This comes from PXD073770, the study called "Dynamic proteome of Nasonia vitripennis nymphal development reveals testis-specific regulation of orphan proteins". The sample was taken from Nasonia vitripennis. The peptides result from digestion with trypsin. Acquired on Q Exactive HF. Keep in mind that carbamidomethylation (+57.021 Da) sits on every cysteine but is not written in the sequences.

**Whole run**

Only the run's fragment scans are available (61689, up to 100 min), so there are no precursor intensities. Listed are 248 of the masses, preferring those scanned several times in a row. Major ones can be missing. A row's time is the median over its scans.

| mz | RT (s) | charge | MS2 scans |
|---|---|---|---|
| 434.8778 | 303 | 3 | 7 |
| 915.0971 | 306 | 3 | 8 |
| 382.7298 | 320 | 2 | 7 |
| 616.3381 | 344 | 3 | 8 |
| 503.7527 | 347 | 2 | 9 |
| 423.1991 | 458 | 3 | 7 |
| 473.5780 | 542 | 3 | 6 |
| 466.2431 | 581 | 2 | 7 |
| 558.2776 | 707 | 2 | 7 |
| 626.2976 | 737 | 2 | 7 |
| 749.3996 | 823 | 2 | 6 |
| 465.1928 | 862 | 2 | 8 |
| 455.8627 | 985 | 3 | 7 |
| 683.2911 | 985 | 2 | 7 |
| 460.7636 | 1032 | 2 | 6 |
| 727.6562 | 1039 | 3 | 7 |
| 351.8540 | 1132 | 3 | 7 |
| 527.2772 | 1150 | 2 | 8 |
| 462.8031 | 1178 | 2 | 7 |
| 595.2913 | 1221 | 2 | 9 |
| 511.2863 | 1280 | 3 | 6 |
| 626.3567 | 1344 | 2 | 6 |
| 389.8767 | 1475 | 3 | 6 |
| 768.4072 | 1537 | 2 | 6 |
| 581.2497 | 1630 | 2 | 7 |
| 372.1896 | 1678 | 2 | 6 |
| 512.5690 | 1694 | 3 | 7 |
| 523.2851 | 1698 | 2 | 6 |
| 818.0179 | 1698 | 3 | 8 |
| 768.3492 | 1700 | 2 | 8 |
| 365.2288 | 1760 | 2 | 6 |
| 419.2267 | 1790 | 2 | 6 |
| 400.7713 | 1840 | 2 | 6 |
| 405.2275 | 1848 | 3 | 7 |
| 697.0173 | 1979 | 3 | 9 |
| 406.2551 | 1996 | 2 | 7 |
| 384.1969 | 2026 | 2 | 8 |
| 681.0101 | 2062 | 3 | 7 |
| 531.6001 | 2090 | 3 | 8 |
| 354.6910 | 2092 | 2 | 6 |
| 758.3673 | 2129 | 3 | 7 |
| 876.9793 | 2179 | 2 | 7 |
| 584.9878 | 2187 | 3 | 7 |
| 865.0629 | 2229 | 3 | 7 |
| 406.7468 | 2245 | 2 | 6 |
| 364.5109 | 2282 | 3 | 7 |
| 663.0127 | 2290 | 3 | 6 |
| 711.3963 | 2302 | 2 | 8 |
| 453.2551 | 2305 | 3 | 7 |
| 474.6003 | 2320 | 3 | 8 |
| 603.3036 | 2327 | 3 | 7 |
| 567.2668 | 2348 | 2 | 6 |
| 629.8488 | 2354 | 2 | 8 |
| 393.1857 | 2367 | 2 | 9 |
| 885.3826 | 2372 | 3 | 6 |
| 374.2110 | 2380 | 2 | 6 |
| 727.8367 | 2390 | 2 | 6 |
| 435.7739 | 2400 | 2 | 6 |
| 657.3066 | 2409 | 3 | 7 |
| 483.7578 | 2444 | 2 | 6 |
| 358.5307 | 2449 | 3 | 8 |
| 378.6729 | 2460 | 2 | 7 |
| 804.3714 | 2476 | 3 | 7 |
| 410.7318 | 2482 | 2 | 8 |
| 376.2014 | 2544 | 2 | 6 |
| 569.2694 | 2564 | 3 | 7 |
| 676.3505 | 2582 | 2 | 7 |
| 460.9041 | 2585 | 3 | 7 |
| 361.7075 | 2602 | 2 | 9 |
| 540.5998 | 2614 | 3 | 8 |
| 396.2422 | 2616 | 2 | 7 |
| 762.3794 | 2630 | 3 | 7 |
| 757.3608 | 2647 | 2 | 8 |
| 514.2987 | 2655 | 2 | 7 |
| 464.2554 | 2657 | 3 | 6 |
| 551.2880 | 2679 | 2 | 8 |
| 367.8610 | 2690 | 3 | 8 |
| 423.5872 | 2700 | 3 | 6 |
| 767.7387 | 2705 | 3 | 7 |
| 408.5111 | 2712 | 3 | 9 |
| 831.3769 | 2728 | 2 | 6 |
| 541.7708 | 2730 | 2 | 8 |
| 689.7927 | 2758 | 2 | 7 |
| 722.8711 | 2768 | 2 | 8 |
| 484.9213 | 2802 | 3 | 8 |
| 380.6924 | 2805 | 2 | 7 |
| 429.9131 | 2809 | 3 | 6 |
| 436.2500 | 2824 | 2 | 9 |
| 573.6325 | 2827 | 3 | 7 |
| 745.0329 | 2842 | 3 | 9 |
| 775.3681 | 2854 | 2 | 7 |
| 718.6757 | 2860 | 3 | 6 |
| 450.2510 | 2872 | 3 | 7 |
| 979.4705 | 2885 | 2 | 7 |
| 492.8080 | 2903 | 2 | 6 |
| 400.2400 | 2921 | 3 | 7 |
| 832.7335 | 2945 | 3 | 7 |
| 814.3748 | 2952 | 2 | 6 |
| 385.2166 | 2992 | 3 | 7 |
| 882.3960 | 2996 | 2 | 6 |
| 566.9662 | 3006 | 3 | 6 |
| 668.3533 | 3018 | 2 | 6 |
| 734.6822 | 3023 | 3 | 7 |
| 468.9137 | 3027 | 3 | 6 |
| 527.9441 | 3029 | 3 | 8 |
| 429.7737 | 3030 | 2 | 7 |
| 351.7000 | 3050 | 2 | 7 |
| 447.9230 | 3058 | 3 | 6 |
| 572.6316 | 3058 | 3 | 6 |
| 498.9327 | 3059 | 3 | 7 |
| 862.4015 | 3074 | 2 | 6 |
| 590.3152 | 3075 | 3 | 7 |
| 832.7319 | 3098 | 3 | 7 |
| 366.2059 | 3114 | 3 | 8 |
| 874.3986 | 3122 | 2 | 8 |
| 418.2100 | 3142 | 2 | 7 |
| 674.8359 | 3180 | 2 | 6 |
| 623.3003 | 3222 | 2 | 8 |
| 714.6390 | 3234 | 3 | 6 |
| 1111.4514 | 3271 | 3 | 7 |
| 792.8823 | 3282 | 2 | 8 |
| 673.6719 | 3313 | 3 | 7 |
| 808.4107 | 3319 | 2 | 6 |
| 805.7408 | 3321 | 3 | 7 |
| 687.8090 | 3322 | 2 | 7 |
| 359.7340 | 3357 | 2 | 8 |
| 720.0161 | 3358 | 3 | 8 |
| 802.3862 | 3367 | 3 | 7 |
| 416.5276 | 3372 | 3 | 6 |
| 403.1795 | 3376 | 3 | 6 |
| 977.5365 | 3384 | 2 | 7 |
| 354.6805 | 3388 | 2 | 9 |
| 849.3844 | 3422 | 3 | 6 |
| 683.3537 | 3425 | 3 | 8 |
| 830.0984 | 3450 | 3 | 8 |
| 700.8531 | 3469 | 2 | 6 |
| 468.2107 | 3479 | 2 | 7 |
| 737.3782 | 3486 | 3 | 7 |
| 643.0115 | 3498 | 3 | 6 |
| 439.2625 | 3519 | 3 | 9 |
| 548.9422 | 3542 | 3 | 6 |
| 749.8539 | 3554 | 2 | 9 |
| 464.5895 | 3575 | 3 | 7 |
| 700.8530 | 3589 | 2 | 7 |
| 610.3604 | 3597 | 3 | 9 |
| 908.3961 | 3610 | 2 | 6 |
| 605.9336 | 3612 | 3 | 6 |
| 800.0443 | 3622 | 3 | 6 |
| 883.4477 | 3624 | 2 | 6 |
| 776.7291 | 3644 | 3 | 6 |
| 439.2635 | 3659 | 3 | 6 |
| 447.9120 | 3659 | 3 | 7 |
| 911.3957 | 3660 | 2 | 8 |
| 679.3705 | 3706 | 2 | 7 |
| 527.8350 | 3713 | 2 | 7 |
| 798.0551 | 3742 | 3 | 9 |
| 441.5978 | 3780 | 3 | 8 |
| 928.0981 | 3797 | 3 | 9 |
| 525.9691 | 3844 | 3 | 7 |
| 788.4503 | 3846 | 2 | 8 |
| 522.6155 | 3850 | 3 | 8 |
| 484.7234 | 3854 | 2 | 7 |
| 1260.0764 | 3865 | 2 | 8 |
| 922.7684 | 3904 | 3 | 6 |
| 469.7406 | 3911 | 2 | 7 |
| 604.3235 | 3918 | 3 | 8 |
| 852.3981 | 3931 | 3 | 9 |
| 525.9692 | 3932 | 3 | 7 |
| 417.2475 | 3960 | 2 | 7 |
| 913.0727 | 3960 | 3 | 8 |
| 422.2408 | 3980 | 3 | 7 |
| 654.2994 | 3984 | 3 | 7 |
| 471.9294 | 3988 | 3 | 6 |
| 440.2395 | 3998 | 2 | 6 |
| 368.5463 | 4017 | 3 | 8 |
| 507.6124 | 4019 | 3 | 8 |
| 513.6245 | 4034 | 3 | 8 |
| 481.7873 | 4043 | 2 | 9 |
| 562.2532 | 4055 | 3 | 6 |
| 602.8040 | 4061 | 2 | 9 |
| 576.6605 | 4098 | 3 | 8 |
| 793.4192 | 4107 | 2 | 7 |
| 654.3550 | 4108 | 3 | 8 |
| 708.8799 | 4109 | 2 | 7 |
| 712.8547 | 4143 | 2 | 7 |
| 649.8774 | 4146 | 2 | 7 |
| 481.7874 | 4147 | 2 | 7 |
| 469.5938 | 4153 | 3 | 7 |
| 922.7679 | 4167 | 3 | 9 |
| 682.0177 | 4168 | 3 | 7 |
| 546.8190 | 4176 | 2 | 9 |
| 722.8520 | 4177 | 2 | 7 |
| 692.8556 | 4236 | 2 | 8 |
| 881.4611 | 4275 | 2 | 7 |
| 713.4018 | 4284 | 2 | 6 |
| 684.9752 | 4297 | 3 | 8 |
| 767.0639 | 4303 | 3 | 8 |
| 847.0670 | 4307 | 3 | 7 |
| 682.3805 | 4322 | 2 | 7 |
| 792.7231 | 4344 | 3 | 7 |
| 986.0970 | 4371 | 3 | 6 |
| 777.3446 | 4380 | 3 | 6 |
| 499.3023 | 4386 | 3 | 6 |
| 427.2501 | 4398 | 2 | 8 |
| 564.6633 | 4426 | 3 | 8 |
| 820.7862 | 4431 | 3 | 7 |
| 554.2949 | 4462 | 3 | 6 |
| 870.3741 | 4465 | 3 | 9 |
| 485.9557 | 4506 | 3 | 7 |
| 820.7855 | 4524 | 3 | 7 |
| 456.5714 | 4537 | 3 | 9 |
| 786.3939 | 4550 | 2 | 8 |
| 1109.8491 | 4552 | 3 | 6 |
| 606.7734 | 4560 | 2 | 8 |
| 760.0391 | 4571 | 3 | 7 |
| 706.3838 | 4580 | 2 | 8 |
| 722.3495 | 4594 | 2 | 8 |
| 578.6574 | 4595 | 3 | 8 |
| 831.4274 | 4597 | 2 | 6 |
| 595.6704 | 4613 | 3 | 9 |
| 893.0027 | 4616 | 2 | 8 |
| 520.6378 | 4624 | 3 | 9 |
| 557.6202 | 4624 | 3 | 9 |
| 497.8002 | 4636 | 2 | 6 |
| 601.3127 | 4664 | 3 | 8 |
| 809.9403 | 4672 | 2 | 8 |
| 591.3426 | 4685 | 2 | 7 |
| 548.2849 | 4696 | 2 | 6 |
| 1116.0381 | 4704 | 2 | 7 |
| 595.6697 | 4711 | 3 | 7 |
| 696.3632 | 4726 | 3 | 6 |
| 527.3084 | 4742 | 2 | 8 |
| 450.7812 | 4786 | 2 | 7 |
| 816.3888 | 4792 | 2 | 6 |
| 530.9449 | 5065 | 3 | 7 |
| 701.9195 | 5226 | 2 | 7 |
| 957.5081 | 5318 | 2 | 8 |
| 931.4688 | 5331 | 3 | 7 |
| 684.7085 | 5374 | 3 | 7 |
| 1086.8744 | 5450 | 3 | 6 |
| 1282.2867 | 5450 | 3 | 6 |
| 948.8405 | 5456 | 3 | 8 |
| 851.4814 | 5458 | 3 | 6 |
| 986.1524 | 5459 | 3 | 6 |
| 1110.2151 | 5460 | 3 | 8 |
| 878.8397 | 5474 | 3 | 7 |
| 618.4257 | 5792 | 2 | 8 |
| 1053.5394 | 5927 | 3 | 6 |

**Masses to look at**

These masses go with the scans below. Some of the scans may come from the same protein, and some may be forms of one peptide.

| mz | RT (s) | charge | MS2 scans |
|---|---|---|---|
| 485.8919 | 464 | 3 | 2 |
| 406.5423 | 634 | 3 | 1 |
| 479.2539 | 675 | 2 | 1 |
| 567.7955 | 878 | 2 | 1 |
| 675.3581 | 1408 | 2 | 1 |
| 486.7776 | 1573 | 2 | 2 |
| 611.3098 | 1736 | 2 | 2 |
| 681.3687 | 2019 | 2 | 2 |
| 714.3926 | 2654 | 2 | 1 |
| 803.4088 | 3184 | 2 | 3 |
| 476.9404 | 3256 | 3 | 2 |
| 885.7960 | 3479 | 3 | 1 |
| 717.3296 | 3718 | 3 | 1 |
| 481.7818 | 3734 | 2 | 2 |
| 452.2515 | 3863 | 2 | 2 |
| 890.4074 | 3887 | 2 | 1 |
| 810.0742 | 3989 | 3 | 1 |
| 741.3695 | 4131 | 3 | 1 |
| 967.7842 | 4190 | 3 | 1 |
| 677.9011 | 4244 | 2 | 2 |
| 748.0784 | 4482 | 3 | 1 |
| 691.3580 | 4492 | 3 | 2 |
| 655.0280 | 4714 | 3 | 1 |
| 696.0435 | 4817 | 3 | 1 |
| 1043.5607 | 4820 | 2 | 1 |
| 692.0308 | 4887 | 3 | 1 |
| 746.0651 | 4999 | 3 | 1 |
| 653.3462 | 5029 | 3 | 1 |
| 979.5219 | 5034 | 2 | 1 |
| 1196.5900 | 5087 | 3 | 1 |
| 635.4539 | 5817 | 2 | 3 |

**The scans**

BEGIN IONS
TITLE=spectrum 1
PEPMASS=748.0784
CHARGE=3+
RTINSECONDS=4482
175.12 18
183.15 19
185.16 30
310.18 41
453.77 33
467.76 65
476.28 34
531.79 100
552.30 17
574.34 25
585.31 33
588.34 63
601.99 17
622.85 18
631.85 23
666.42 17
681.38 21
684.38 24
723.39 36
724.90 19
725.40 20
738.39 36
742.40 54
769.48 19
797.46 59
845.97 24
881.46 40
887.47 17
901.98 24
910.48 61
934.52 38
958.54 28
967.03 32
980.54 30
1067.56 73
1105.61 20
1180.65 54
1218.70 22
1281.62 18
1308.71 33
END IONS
Assignment: RKGQDVIHQLSVSLEELYK - firm
Assigned peaks:
* 310.18 = y2 +YK
* 552.30 = y4 +EL
* 881.46 = y7 +SLE
* 980.54 = y8 +V
* 1067.56 = y9 +S
* 1180.65 = y10 +L
* 1308.71 = y11 +Q
* 723.39 = y12^2+ +H
* 585.31 = b5
* 684.38 = b6 +V
* 797.46 = b7 +I
* 934.52 = b8 +H
* 467.76 = b8^2+
* 531.79 = b9^2+ +Q
* 588.34 = b10^2+ +L
* 631.85 = b11^2+ +S
* 681.38 = b12^2+ +V
* 724.90 = b13^2+ +S
* 845.97 = b15^2+ +LE
* 910.48 = b16^2+ +E
* 967.03 = b17^2+ +L
* 622.85 = b11-H2O^2+
* 901.98 = b16-NH3^2+
* 742.40 = parent-NH3^3+
* 725.40 = b13^2+ isotope

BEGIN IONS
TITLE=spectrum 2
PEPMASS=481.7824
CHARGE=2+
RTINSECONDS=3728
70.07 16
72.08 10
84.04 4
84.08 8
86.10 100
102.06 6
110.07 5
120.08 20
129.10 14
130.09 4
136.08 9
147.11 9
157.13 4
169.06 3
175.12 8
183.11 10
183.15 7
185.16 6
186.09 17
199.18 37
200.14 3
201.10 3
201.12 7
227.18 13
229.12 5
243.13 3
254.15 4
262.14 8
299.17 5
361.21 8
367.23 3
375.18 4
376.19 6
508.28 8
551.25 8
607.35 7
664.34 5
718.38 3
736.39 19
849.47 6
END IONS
Assignment: ILEVFVDK - firm
Assigned peaks:
* 147.11 = y1 +K
* 262.14 = y2 +D
* 361.21 = y3 +V
* 508.28 = y4 +F
* 607.35 = y5 +V
* 736.39 = y6 +E
* 849.47 = y7 +L
* 227.18 = b2 +IL
* 129.10 = y1-H2O
* 130.09 = y1-NH3
* 718.38 = y6-H2O
* 199.18 = a2
* 201.12 = EV-CO internal
* 229.12 = EV internal
* 243.13 = LE internal
* 376.19 = EVF internal
* 72.08 = imm(V)
* 84.04 = imm(E-H2O)
* 84.08 = imm(K-NH3)
* 86.10 = imm(L/I)
* 102.06 = imm(E)
* 120.08 = imm(F)

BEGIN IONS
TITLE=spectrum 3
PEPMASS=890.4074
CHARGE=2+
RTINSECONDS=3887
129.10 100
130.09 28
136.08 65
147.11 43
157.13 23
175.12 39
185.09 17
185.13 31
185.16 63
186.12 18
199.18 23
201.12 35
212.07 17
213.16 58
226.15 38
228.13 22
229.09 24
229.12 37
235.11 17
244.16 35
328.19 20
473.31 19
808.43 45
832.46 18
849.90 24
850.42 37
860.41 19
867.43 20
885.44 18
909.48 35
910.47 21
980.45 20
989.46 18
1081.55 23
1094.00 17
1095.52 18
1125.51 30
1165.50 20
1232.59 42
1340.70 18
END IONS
Assignment: no confident match

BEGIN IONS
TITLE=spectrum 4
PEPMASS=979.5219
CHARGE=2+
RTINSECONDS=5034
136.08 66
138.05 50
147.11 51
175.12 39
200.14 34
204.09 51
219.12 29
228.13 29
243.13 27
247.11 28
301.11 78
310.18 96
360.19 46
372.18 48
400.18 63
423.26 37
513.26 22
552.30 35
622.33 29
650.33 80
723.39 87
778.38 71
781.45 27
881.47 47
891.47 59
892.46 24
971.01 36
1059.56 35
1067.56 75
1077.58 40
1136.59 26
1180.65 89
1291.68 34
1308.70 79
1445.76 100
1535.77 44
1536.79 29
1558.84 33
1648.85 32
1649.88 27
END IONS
Compared with scan 1, this peptide measures about 284.18 Da lighter. Shared peaks include that scan's y2, y4, y7, y9, y10, y11 and y12^2+. Moved by the same mass: scan 1's b8 to 650.33 (b6 here).
Assignment: GQDVIHQLSVSLEELYK - good
Assigned peaks:
* 147.11 = y1 +K
* 310.18 = y2 +Y
* 423.26 = y3 +L
* 552.30 = y4 +E
* 881.47 = y7 +SLE
* 1067.56 = y9 +SV
* 1180.65 = y10 +L
* 1308.70 = y11 +Q
* 1445.76 = y12 +H
* 723.39 = y12^2+
* 1558.84 = y13 +I
* 301.11 = b3 +GQD
* 400.18 = b4 +V
* 513.26 = b5 +I
* 650.33 = b6 +H
* 778.38 = b7 +Q
* 891.47 = b8 +L
* 1535.77 = b14
* 1648.85 = b15 +L
* 1291.68 = y11-NH3
* 1059.56 = b10-H2O
* 372.18 = a4
* 622.33 = a6
* 971.01 = parent-NH3^2+
* 243.13 = LE internal
* 136.08 = imm(Y)

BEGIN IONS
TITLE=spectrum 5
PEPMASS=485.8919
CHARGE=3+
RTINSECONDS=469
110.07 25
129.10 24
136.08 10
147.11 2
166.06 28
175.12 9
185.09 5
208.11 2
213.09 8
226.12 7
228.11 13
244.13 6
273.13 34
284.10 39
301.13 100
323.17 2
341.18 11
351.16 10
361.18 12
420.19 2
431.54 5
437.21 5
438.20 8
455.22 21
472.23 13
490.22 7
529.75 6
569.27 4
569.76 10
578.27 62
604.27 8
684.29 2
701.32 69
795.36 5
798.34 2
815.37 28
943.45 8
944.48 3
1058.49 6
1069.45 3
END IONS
Assignment: YHPDKNPNEGER - firm
Assigned peaks:
* 175.12 = y1 +R
* 361.18 = y3 +GE
* 490.22 = y4 +E
* 604.27 = y5 +N
* 701.32 = y6 +P
* 351.16 = y6^2+
* 815.37 = y7 +N
* 943.45 = y8 +K
* 472.23 = y8^2+
* 1058.49 = y9 +D
* 529.75 = y9^2+
* 578.27 = y10^2+ +P
* 431.54 = y11^3+ +H
* 301.13 = b2 +YH
* 684.29 = y6-NH3
* 798.34 = y7-NH3
* 569.27 = y10-H2O^2+
* 569.76 = y10-NH3^2+
* 273.13 = a2
* 185.09 = PD-CO internal
* 213.09 = PD internal
* 244.13 = DK internal
* 341.18 = PDK internal
* 455.22 = PDKN internal
* 110.07 = imm(H)
* 136.08 = imm(Y)

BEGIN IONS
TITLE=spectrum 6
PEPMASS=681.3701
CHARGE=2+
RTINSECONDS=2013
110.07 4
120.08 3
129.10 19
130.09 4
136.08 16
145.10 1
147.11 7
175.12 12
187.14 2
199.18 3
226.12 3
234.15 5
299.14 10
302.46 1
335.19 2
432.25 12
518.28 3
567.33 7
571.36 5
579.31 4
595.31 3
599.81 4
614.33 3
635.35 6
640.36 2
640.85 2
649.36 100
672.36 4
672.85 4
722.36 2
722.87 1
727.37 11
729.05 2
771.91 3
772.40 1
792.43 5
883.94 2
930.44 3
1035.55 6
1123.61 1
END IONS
Assignment: unidentified

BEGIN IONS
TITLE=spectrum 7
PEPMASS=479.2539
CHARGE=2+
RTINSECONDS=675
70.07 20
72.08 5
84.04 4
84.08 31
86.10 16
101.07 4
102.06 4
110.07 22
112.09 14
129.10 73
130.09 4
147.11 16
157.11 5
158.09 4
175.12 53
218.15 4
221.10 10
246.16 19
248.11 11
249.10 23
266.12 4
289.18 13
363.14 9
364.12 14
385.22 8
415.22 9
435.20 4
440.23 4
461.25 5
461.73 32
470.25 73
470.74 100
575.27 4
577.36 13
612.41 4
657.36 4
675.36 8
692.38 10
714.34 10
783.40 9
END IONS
Assignment: QHDVFRR - good
Assigned peaks:
* 175.12 = y1 +R
* 577.36 = y4 +VFR
* 289.18 = y4^2+
* 692.38 = y5 +D
* 415.22 = y6^2+ +H
* 266.12 = b2 +QH
* 783.40 = b6
* 157.11 = y1-H2O
* 158.09 = y1-NH3
* 675.36 = y5-NH3
* 248.11 = b2-H2O
* 249.10 = b2-NH3
* 363.14 = b3-H2O
* 364.12 = b3-NH3
* 101.07 = a1
* 470.25 = parent-H2O^2+
* 470.74 = parent-NH3^2+
* 72.08 = imm(V)
* 84.04 = imm(Q-NH3)
* 110.07 = imm(H)
* 112.09 = imm(R-NH3)

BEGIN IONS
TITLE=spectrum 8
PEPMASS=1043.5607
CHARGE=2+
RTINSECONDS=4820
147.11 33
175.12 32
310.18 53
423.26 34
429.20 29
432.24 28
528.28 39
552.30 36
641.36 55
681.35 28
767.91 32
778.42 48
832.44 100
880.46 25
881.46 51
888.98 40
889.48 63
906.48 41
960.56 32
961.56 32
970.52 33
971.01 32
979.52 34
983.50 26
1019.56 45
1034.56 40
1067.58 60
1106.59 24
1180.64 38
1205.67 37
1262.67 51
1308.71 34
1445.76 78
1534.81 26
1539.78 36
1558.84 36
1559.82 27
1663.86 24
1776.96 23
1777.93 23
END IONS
Compared with scan 4, the neutral mass is about 128.08 Da heavier. Shared peaks include scan 4's y3, y4, y7, y9, y10, y11, y12 and y13. Shifted by that mass: that scan's b7 to 906.48 (b8 here), b8 to 1019.56 (b9 here), b14 to 1663.86 (b15 here), b15 to 1776.96 (b16 here).
Assignment: KGQDVIHQLSVSLEELYK - firm
Assigned peaks:
* 147.11 = y1 +K
* 310.18 = y2 +Y
* 423.26 = y3 +L
* 552.30 = y4 +E
* 681.35 = y5 +E
* 881.46 = y7 +SL
* 1067.58 = y9 +SV
* 1180.64 = y10 +L
* 1308.71 = y11 +Q
* 1445.76 = y12 +H
* 1558.84 = y13 +I
* 979.52 = y17^2+
* 528.28 = b5
* 641.36 = b6 +I
* 778.42 = b7 +H
* 906.48 = b8 +Q
* 1019.56 = b9 +L
* 1106.59 = b10 +S
* 1205.67 = b11 +V
* 1534.81 = b14 +SLE
* 767.91 = b14^2+
* 1663.86 = b15 +E
* 832.44 = b15^2+
* 1776.96 = b16 +L
* 888.98 = b16^2+
* 970.52 = b17^2+ +Y
* 971.01 = y17-NH3^2+
* 880.46 = b16-NH3^2+
* 1034.56 = parent-H2O^2+
* 889.48 = b16^2+ isotope

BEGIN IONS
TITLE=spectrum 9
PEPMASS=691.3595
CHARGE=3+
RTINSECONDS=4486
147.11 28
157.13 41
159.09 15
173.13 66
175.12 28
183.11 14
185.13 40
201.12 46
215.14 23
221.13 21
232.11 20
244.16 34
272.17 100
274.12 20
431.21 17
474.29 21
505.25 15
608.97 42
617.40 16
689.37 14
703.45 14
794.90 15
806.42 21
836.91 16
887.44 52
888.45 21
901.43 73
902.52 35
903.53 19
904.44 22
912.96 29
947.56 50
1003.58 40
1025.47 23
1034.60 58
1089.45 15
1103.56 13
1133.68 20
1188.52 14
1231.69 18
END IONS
Assignment: VTTDCVN[Deamidated]FVSPFSLTVKR as its M+1 isotope - tentative; alternatively VTTDCVNFVSPFSLTVKR as its M+2 isotope - tentative
The extra dalton could be deamidation or an isotope peak.
Assigned peaks, taking the likeliest candidate:
* 175.12 = y1 +R
* 703.45 = y6
* 947.56 = y8 +PF
* 474.29 = y8^2+
* 1034.60 = y9 +S
* 1133.68 = y10 +V
* 201.12 = b2 +VT
* 183.11 = b2-H2O
* 173.13 = a2

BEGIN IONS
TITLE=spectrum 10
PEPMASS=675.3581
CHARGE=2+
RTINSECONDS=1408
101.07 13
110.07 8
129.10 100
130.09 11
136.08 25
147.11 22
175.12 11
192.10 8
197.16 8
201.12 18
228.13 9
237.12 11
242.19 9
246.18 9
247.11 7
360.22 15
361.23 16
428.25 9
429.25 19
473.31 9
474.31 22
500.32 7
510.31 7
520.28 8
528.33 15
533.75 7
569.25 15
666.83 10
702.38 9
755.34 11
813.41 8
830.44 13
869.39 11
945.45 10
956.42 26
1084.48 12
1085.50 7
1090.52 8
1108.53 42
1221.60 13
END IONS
Assignment: KIYDQGGEQALK - firm
Assigned peaks:
* 147.11 = y1 +K
* 702.38 = y7
* 830.44 = y8 +Q
* 1108.53 = y10 +YD
* 1221.60 = y11 +I
* 242.19 = b2 +KI
* 520.28 = b4 +YD
* 1090.52 = b10
* 129.10 = y1-H2O
* 130.09 = y1-NH3
* 813.41 = y8-NH3
* 101.07 = imm(Q)
* 136.08 = imm(Y)

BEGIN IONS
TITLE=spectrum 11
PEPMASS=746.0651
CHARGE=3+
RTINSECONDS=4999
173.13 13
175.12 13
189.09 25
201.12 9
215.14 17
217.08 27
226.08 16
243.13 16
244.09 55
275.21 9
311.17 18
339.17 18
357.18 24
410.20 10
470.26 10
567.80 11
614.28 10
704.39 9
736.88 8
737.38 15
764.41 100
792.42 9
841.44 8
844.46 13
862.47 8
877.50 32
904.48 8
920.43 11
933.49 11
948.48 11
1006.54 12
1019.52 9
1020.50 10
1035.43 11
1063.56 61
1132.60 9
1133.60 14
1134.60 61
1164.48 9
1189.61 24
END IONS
Assignment: QTVFSLSEPISITEGEIVTGK as its M+1 isotope - tentative; alternatively KLQNSGYEVIFLGFGLPEPK - speculative
The evidence is split between these peptides.
Assigned peaks, taking the likeliest candidate:
* 933.49 = y9
* 1133.60 = y11 +SI
* 736.88 = y14^2+ +EPI
* 1189.61 = b11
* 311.17 = b3-H2O
* 737.38 = y14^2+ isotope
* 1134.60 = y11 isotope

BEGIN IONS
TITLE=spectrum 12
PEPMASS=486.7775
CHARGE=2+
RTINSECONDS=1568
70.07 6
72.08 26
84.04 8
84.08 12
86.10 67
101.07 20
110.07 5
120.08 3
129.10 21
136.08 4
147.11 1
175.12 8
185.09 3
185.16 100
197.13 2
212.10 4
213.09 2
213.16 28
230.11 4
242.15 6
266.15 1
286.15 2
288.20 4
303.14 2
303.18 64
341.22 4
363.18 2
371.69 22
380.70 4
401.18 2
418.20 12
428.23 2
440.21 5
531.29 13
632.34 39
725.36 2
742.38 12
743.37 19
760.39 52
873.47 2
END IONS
Assignment: VIQTLDQR - firm
Assigned peaks:
* 175.12 = y1 +R
* 303.18 = y2 +Q
* 418.20 = y3 +D
* 531.29 = y4 +L
* 266.15 = y4^2+
* 632.34 = y5 +T
* 760.39 = y6 +Q
* 380.70 = y6^2+
* 213.16 = b2 +VI
* 341.22 = b3 +Q
* 286.15 = y2-NH3
* 401.18 = y3-NH3
* 742.38 = y6-H2O
* 743.37 = y6-NH3
* 371.69 = y6-H2O^2+
* 428.23 = y7-H2O^2+
* 185.16 = a2
* 212.10 = QT-H2O internal
* 230.11 = QT internal
* 242.15 = IQ internal
* 72.08 = imm(V)
* 84.04 = imm(Q-NH3)
* 86.10 = imm(L/I)
* 101.07 = imm(Q)

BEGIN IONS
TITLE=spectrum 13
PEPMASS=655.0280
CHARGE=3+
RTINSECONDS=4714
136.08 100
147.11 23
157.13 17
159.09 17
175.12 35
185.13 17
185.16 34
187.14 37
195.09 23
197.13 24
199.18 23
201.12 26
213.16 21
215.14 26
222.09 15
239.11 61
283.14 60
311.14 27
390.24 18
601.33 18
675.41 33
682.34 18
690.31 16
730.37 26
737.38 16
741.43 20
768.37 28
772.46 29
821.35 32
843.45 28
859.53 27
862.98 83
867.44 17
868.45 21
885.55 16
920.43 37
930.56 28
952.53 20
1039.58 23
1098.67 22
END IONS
Assignment: THPPAGEMVLAAITALKDK - firm
Assigned peaks:
* 147.11 = y1 +K
* 390.24 = y3 +KD
* 675.41 = y6 +TAL
* 859.53 = y8 +AI
* 930.56 = y9 +A
* 862.98 = y17^2+
* 239.11 = b2 +TH
* 690.31 = b7
* 821.35 = b8 +M
* 920.43 = b9 +V

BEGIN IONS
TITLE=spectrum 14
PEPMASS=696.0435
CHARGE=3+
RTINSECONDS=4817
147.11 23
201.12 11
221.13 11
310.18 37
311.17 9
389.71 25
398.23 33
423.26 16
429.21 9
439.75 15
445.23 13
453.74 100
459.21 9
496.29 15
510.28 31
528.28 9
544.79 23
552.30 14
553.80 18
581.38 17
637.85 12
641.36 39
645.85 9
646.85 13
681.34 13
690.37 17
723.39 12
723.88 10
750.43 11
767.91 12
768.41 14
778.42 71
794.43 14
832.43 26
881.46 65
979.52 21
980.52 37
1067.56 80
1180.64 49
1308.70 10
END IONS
The same neutral mass as scan 8, at another charge and at about the same time. The peaks in common include that scan's y3, y4, y5, y7, y9, y10, y11 and y17^2+.
Assignment: KGQDVIHQLSVSLEELYK - firm
Assigned peaks:
* 147.11 = y1 +K
* 310.18 = y2 +Y
* 423.26 = y3 +L
* 552.30 = y4 +E
* 681.34 = y5 +E
* 794.43 = y6 +L
* 881.46 = y7 +S
* 980.52 = y8 +V
* 1067.56 = y9 +S
* 1180.64 = y10 +L
* 1308.70 = y11 +Q
* 723.39 = y12^2+ +H
* 979.52 = y17^2+
* 429.21 = b4
* 528.28 = b5 +V
* 641.36 = b6 +I
* 778.42 = b7 +H
* 389.71 = b7^2+
* 453.74 = b8^2+ +Q
* 510.28 = b9^2+ +L
* 553.80 = b10^2+ +S
* 646.85 = b12^2+ +VS
* 767.91 = b14^2+ +LE
* 832.43 = b15^2+ +E
* 645.85 = y11-H2O^2+
* 445.23 = b8-NH3^2+
* 544.79 = b10-H2O^2+
* 637.85 = b12-H2O^2+
* 750.43 = a7
* 690.37 = parent-NH3^3+
* 201.12 = LS internal
* 459.21 = SLEE internal
* 768.41 = b14^2+ isotope

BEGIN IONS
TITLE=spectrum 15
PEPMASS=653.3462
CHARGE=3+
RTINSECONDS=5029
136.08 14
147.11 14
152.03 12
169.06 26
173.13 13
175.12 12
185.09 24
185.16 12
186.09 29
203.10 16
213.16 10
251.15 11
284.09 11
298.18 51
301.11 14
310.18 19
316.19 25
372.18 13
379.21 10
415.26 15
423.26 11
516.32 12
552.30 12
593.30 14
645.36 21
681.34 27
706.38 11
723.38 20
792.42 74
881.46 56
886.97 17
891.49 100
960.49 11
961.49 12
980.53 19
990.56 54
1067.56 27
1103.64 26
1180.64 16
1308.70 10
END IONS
Same neutral mass as scan 4, in a different charge state and at about the same time. Recurring here: that scan's y2, y3, y4, y7, y9, y10, y11 and y12^2+.
Assignment: GQDVIHQLSVSLEELYK - firm
Assigned peaks:
* 147.11 = y1 +K
* 310.18 = y2 +Y
* 423.26 = y3 +L
* 552.30 = y4 +E
* 681.34 = y5 +E
* 881.46 = y7 +SL
* 980.53 = y8 +V
* 1067.56 = y9 +S
* 1180.64 = y10 +L
* 1308.70 = y11 +Q
* 723.38 = y12^2+ +H
* 886.97 = y15^2+ +DVI
* 186.09 = b2 +GQ
* 301.11 = b3 +D
* 169.06 = b2-NH3
* 284.09 = b3-NH3
* 960.49 = b9-H2O
* 185.16 = VI-CO internal
* 213.16 = VI internal
* 251.15 = IH internal
* 372.18 = LEE internal
* 379.21 = IHQ internal
* 136.08 = imm(Y)
* 961.49 = b9-H2O isotope
Likely interfering peptide: TTLVVFEVLER [z=2] - y1 175.12, b2 203.10, b3 316.19, b4 415.26, y5 645.36, y6 792.42, y7 891.49, y8 990.56, y9 1103.64

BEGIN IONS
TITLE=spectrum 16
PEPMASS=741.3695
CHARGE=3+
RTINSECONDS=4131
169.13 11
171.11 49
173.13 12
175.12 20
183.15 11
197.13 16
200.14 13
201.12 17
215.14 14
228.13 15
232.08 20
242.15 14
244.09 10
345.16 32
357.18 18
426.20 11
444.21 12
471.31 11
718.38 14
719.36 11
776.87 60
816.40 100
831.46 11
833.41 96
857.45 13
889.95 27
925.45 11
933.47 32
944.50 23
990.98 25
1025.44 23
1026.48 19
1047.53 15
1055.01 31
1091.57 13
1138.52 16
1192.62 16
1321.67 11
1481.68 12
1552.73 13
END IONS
Assignment: unknown

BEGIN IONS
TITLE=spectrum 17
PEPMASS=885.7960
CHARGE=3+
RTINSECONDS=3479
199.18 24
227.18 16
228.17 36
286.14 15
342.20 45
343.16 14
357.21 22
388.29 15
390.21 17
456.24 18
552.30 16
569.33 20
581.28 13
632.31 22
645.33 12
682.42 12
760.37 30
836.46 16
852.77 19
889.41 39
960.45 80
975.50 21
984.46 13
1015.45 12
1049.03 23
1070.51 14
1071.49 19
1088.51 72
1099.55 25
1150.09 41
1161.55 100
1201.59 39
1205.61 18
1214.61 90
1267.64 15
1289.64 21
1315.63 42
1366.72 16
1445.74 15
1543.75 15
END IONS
Assignment: VKETTFYDLLGVKPGCSQEDLKK - firm
Assigned peaks:
* 388.29 = y3 +LKK
* 1161.55 = y10
* 581.28 = y10^2+
* 1289.64 = y11 +K
* 645.33 = y11^2+
* 1445.74 = y13 +GV
* 836.46 = y15^2+ +LL
* 975.50 = y17^2+ +YD
* 1049.03 = y18^2+ +F
* 1099.55 = y19^2+ +T
* 1150.09 = y20^2+ +T
* 1214.61 = y21^2+ +E
* 852.77 = y22^3+ +K
* 228.17 = b2 +VK
* 357.21 = b3 +E
* 984.46 = b8
* 1366.72 = b12
* 1205.61 = y21-H2O^2+
Likely interfering peptide: LIDLNLQAEQNQSQR [z=2] - b2 227.18, b3 342.20, y3 390.21, b5 569.33, y5 632.31, b6 682.42, y6 760.37, y7 889.41, y8 960.45, y9 1088.51, y10 1201.59, y11 1315.63, y13 1543.75

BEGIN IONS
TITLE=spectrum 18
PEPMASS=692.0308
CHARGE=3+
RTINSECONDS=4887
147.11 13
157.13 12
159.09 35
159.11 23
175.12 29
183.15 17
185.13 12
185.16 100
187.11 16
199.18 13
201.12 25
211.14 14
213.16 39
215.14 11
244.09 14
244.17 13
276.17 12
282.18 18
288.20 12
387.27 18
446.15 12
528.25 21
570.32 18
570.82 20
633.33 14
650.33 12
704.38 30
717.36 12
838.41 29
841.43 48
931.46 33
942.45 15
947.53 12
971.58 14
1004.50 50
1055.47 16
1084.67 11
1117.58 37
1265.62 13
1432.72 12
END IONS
Assignment: VISVDQSDIIYHAMDIVR - good
Assigned peaks:
* 175.12 = y1 +R
* 387.27 = y3 +IV
* 633.33 = y5 +MD
* 704.38 = y6 +A
* 841.43 = y7 +H
* 1004.50 = y8 +Y
* 1117.58 = y9 +I
* 1432.72 = y12 +SDI
* 838.41 = y14^2+ +DQ
* 931.46 = y16^2+ +SV
* 213.16 = b2 +VI
* 282.18 = b3-H2O
* 185.16 = a2
* 159.11 = SV-CO internal
* 187.11 = SV internal
* 201.12 = IS internal
* 244.09 = DQ internal
* 446.15 = DQSD internal

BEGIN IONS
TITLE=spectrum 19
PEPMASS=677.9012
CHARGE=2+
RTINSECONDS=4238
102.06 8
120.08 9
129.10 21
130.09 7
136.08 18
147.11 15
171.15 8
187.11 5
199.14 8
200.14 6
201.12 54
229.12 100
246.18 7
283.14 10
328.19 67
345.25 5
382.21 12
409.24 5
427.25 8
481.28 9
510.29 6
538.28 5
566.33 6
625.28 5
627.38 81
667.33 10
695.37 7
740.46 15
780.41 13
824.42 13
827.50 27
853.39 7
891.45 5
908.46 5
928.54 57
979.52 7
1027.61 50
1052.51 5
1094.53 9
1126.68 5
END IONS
Assignment: DLVVTSLPGQVVK - firm
Assigned peaks:
* 147.11 = y1 +K
* 246.18 = y2 +V
* 345.25 = y3 +V
* 627.38 = y6 +PGQ
* 740.46 = y7 +L
* 827.50 = y8 +S
* 928.54 = y9 +T
* 1027.61 = y10 +V
* 1126.68 = y11 +V
* 229.12 = b2 +DL
* 328.19 = b3 +V
* 427.25 = b4 +V
* 129.10 = y1-H2O
* 130.09 = y1-NH3
* 409.24 = b4-H2O
* 510.29 = b5-H2O
* 201.12 = a2
* 171.15 = VV-CO internal
* 199.14 = VV internal
* 382.21 = PGQV internal
* 481.28 = PGQVV internal

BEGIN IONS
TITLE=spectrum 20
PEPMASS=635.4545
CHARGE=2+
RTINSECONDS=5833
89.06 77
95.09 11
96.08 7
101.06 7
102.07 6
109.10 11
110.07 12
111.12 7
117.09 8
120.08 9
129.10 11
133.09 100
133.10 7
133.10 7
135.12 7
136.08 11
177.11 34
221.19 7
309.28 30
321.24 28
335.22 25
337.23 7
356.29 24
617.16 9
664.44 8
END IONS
Assignment: unknown

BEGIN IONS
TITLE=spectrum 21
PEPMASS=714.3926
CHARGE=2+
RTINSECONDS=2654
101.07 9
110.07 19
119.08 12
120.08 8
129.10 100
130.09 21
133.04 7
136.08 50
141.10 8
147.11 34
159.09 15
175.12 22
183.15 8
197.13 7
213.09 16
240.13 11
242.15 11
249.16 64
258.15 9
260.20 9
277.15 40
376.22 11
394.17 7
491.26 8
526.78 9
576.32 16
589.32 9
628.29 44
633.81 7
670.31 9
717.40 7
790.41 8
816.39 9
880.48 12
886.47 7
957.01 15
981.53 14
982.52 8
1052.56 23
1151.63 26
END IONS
Assignment: YIVATYKVDVEK - firm
Assigned peaks:
* 147.11 = y1 +K
* 589.32 = y5
* 717.40 = y6 +K
* 880.48 = y7 +Y
* 981.53 = y8 +T
* 491.26 = y8^2+
* 1052.56 = y9 +A
* 526.78 = y9^2+
* 1151.63 = y10 +V
* 576.32 = y10^2+
* 277.15 = b2 +YI
* 376.22 = b3 +V
* 129.10 = y1-H2O
* 130.09 = y1-NH3
* 258.15 = y2-H2O
* 249.16 = a2
* 136.08 = imm(Y)

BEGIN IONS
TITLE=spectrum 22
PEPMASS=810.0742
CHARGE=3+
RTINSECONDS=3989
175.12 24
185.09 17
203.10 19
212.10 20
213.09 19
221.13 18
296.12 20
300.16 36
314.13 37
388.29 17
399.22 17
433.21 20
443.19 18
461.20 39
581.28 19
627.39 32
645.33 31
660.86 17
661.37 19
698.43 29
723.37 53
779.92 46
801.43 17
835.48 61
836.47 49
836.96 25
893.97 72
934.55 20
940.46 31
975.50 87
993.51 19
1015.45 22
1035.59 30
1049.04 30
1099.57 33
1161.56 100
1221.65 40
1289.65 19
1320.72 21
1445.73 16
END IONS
Against scan 17, the neutral mass is about 227.17 Da lighter. The peaks in common include that scan's y10, y10^2+, y11, y11^2+, y13, y17^2+, y18^2+ and y19^2+.
Assignment: ETTFYDLLGVKPGCSQEDLKK - firm
Assigned peaks:
* 388.29 = y3 +LKK
* 1161.56 = y10
* 581.28 = y10^2+
* 1289.65 = y11 +K
* 645.33 = y11^2+
* 1445.73 = y13 +GV
* 723.37 = y13^2+
* 779.92 = y14^2+ +L
* 893.97 = y16^2+ +DL
* 975.50 = y17^2+ +Y
* 1049.04 = y18^2+ +F
* 1099.57 = y19^2+ +T
* 213.09 = b2-H2O
* 314.13 = b3-H2O
* 461.20 = b4-H2O
* 203.10 = a2
* 399.22 = DLLG internal

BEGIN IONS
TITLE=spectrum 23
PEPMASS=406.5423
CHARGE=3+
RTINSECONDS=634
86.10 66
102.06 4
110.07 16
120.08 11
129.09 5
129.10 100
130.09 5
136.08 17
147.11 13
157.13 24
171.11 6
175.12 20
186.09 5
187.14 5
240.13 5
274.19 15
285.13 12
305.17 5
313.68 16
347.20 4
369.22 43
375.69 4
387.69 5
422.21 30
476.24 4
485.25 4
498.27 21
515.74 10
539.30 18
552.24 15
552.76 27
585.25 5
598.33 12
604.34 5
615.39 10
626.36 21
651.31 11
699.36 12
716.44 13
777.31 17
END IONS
Assignment: LGQEADKEATR - firm
Assigned peaks:
* 175.12 = y1 +R
* 347.20 = y3 +AT
* 476.24 = y4 +E
* 604.34 = y5 +K
* 552.76 = y10^2+
* 171.11 = b2 +LG
* 515.74 = y9-NH3^2+
* 86.10 = imm(L/I)
* 102.06 = imm(E)

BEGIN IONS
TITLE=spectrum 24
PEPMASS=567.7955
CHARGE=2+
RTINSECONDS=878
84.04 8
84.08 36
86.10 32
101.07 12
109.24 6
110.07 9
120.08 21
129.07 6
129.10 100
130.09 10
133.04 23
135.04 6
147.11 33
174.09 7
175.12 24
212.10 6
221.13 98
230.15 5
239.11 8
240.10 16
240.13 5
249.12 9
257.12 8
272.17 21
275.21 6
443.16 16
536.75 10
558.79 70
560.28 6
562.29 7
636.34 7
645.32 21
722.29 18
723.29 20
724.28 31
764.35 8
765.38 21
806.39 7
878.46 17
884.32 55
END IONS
Assignment: QQIEEMTKK - firm
Assigned peaks:
* 147.11 = y1 +K
* 275.21 = y2 +K
* 636.34 = y5 +EMT
* 765.38 = y6 +E
* 878.46 = y7 +I
* 257.12 = b2 +QQ
* 129.10 = y1-H2O
* 130.09 = y1-NH3
* 239.11 = b2-H2O
* 240.10 = b2-NH3
* 101.07 = a1
* 558.79 = parent-H2O^2+
* 84.04 = imm(E-H2O)
* 84.08 = imm(K-NH3)
* 86.10 = imm(L/I)

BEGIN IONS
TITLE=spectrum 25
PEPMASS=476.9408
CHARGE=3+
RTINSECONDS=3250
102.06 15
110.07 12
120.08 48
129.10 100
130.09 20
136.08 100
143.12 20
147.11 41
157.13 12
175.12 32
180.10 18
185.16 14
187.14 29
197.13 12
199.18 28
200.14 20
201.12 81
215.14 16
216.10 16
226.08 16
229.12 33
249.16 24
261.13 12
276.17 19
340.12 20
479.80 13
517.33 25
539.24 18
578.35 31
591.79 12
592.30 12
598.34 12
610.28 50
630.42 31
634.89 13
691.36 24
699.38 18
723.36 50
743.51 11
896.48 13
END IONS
Assignment: ENNLTNIIELKK - good
Assigned peaks:
* 147.11 = y1 +K
* 517.33 = y4 +ELK
* 630.42 = y5 +I
* 743.51 = y6 +I
* 479.80 = y8^2+ +TN
* 129.10 = y1-H2O
* 130.09 = y1-NH3
* 226.08 = b2-H2O
* 340.12 = b3-H2O
* 102.06 = a1
* 216.10 = a2

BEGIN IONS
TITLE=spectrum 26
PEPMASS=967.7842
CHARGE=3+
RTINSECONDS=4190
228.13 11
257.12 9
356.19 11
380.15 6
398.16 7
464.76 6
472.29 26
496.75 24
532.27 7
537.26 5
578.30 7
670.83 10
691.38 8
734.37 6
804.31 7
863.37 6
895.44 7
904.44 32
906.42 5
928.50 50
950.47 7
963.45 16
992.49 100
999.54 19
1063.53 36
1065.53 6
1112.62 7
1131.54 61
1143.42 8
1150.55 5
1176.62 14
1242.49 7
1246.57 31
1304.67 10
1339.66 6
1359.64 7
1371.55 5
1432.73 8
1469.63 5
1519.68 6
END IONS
Assignment: CSTCQGTGYQVQVQQLAPGM[Oxidation]IQQFR - good
Assigned peaks:
* 578.30 = y4
* 691.38 = y5 +I
* 895.44 = y7 +GM[Oxidation]
* 992.49 = y8 +P
* 496.75 = y8^2+
* 1063.53 = y9 +A
* 532.27 = y9^2+
* 1176.62 = y10 +L
* 1304.67 = y11 +Q
* 1432.73 = y12 +Q
* 1143.42 = b10
* 1242.49 = b11 +V
* 928.50 = y8-CH4SO
* 464.76 = y8-CH4SO^2+
* 999.54 = y9-CH4SO
* 1112.62 = y10-CH4SO
* 356.19 = QVQ internal

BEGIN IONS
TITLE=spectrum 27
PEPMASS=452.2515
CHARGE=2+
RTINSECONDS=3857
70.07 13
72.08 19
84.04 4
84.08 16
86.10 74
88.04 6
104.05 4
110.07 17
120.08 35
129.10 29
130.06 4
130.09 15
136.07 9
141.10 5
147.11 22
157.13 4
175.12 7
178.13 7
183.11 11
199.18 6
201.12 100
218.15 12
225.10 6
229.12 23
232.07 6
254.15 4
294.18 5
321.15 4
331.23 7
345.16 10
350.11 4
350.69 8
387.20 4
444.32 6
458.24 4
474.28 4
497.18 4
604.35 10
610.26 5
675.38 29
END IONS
Assignment: DLACLLAK - firm
Assigned peaks:
* 147.11 = y1 +K
* 218.15 = y2 +A
* 331.23 = y3 +L
* 444.32 = y4 +L
* 604.35 = y5 +C
* 675.38 = y6 +A
* 229.12 = b2 +DL
* 129.10 = y1-H2O
* 130.09 = y1-NH3
* 88.04 = a1
* 201.12 = a2
* 232.07 = AC internal
* 345.16 = LAC internal
* 387.20 = CLL internal
* 458.24 = LACL internal
* 84.08 = imm(K-NH3)
* 86.10 = imm(L/I)

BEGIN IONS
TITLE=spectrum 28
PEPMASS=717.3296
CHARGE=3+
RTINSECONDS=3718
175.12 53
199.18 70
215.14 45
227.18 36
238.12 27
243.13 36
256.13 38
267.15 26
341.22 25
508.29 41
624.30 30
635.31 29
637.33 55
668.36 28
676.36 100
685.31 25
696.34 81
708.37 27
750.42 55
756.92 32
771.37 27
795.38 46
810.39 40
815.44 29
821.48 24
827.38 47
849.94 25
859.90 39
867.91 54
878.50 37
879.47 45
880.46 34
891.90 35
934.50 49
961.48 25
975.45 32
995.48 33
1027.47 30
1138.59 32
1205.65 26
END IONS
Assignment: EASQDCFDRYPLYLSGTK - good
Assigned peaks:
* 668.36 = y6
* 878.50 = y8 +PL
* 810.39 = y13^2+
* 867.91 = y14^2+ +D
* 975.45 = y16^2+ +SQ

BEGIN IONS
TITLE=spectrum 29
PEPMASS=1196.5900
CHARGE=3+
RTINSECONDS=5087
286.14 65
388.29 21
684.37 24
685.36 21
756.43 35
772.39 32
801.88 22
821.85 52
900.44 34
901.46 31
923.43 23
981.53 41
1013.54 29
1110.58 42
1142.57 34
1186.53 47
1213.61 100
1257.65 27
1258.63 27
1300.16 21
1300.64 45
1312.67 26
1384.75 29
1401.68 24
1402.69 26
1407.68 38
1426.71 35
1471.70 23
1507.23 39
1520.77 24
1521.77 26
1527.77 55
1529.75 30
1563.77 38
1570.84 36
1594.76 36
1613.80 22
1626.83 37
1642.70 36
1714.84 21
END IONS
Assignment: AEVVREPSIEFCNAQDIVTNVAEIQSFDLYK as its M+3 isotope - good
Assigned peaks:
* 685.36 = y5
* 772.39 = y6 +S
* 900.44 = y7 +Q
* 1013.54 = y8 +I
* 1142.57 = y9 +E
* 1213.61 = y10 +A
* 1312.67 = y11 +V
* 1426.71 = y12 +N
* 1527.77 = y13 +T
* 1626.83 = y14 +V
* 1402.69 = y24^2+
* 684.37 = b6
* 981.53 = b9 +PSI
* 1110.58 = b10 +E
* 1257.65 = b11 +F
* 801.88 = b14^2+ +CNA
* 923.43 = b16^2+ +QD
* 1507.23 = y26-NH3^2+

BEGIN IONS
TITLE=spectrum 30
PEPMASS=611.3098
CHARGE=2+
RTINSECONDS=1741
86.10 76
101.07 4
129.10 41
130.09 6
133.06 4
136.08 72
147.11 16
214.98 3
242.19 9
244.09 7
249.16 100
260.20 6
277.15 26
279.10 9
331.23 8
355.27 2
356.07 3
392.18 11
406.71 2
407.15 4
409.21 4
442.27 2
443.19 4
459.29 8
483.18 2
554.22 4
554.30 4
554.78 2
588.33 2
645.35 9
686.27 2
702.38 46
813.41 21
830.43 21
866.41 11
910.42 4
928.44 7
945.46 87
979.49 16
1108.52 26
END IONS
Against scan 10, the neutral mass is about 128.10 Da lighter. Recurring here: that scan's y1, y7, y8 and y10. Moved by the same mass: that scan's b4 to 392.18 (b3 here).
Assignment: IYDQGGEQALK - firm
Assigned peaks:
* 147.11 = y1 +K
* 260.20 = y2 +L
* 331.23 = y3 +A
* 459.29 = y4 +Q
* 588.33 = y5 +E
* 645.35 = y6 +G
* 702.38 = y7 +G
* 830.43 = y8 +Q
* 945.46 = y9 +D
* 1108.52 = y10 +Y
* 277.15 = b2 +IY
* 392.18 = b3 +D
* 129.10 = y1-H2O
* 130.09 = y1-NH3
* 242.19 = y2-H2O
* 442.27 = y4-NH3
* 813.41 = y8-NH3
* 406.71 = y8-H2O^2+
* 928.44 = y9-NH3
* 249.16 = a2
* 244.09 = DQ internal
* 279.10 = YD internal
* 407.15 = YDQ internal
* 86.10 = imm(L/I)
* 101.07 = imm(Q)
* 136.08 = imm(Y)

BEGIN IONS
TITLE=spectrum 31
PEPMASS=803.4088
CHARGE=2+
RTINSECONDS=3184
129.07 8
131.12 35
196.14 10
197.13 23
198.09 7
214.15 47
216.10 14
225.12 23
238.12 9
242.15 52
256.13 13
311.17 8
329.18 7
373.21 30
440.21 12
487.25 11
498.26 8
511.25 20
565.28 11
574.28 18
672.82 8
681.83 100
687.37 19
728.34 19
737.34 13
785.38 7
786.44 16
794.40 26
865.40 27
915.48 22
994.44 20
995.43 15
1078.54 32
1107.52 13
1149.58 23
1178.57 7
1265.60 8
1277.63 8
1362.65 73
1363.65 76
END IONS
Assignment: QISQAYEVLSNPEK - firm
Assigned peaks:
* 373.21 = y3 +PEK
* 487.25 = y4 +N
* 574.28 = y5 +S
* 687.37 = y6 +L
* 786.44 = y7 +V
* 915.48 = y8 +E
* 1078.54 = y9 +Y
* 1149.58 = y10 +A
* 1277.63 = y11 +Q
* 242.15 = b2 +QI
* 329.18 = b3 +S
* 225.12 = b2-NH3
* 311.17 = b3-H2O
* 440.21 = b4-NH3
* 511.25 = b5-NH3
* 214.15 = a2
* 794.40 = parent-H2O^2+
* 198.09 = SQ-H2O internal
* 216.10 = SQ internal

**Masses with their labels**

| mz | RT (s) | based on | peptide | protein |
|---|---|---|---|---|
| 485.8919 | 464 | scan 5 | YHPDKNPNEGER | Uncharacterized protein (A0A7M7T8T3) |
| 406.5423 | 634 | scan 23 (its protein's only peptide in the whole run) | LGQEADKEATR | Membrane-associated protein Hem (A0A7M7G360) (rests on one peptide) |
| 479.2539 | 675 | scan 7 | QHDVFRR | Uncharacterized protein (A0A7M7T8T3) |
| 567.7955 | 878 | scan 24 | QQIEEMTKK | type I protein arginine methyltransferase (A0A7M7QAJ3) |
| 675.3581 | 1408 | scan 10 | KIYDQGGEQALK | Uncharacterized protein (A0A7M7T8T3) |
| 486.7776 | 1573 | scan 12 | VIQTLDQR | Uncharacterized protein (A0A7M7T8T3) |
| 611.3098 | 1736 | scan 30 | IYDQGGEQALK | Uncharacterized protein (A0A7M7T8T3) |
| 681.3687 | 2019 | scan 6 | not assigned | - |
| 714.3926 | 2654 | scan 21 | YIVATYKVDVEK | H15 domain-containing protein (A0A7M7GES7) |
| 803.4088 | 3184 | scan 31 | QISQAYEVLSNPEK | Uncharacterized protein (A0A7M7T8T3) |
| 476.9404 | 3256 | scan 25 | ENNLTNIIELKK | type I protein arginine methyltransferase (A0A7M7QAJ3) |
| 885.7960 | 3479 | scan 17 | VKETTFYDLLGVKPGCSQEDLKK | Uncharacterized protein (A0A7M7T8T3) |
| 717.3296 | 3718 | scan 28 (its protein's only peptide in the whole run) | EASQDCFDRYPLYLSGTK | Chitin-binding type-4 domain-containing protein (A0A7M7G4A4) (rests on one peptide) |
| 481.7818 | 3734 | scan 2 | ILEVFVDK | Uncharacterized protein (A0A7M7T8T3) |
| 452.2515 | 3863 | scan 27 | DLACLLAK | type I protein arginine methyltransferase (A0A7M7QAJ3) |
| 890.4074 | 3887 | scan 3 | not assigned | - |
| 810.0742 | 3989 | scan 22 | ETTFYDLLGVKPGCSQEDLKK | Uncharacterized protein (A0A7M7T8T3) |
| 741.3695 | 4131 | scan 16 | not assigned | - |
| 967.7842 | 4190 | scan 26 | CSTCQGTGYQVQVQQLAPGM[Oxidation]IQQFR | Uncharacterized protein (A0A7M7T8T3) |
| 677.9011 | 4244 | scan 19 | DLVVTSLPGQVVK | Uncharacterized protein (A0A7M7T8T3) |
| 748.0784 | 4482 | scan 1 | RKGQDVIHQLSVSLEELYK | Uncharacterized protein (A0A7M7T8T3) |
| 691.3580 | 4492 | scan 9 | VTTDCVN[Deamidated]FVSPFSLTVKR as its M+1 isotope (uncertain) | type I protein arginine methyltransferase (A0A7M7QAJ3) |
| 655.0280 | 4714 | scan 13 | THPPAGEMVLAAITALKDK | H15 domain-containing protein (A0A7M7GES7) |
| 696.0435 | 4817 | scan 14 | KGQDVIHQLSVSLEELYK | Uncharacterized protein (A0A7M7T8T3) |
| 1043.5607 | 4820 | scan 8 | KGQDVIHQLSVSLEELYK | Uncharacterized protein (A0A7M7T8T3) |
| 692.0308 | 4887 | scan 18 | VISVDQSDIIYHAMDIVR | type I protein arginine methyltransferase (A0A7M7QAJ3) |
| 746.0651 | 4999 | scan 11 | QTVFSLSEPISITEGEIVTGK as its M+1 isotope (uncertain) | type I protein arginine methyltransferase (A0A7M7QAJ3), if the peptide is right |
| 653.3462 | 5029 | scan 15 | GQDVIHQLSVSLEELYK | Uncharacterized protein (A0A7M7T8T3) |
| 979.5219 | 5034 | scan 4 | GQDVIHQLSVSLEELYK | Uncharacterized protein (A0A7M7T8T3) |
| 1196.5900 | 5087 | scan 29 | AEVVREPSIEFCNAQDIVTNVAEIQSFDLYK as its M+3 isotope | type I protein arginine methyltransferase (A0A7M7QAJ3) |
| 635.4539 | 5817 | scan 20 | not assigned | - |

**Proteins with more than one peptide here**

- Scans 1, 2, 4, 5, 7, 8, 10, 12, 14, 15, 17, 19, 22, 26, 30 and 31: 14 peptides of Uncharacterized protein (A0A7M7T8T3). These scans cover residues 2-24, 33-44, 47-60, 62-73, 104-122, 152-176, 209-216, 249-255 and 278-298 of its 396 residues.
- Scans 9, 18, 24, 25, 27 and 29: 6 peptides of type I protein arginine methyltransferase (100122160, A0A7M7QAJ3). These scans cover residues 171-187, 279-308 and 394-442 of its 527 residues. Scan 11 may belong here too.
- Scans 13 and 21: 2 peptides of H15 domain-containing protein (A0A7M7GES7). These scans cover residues 38-56 and 67-78 of its 216 residues.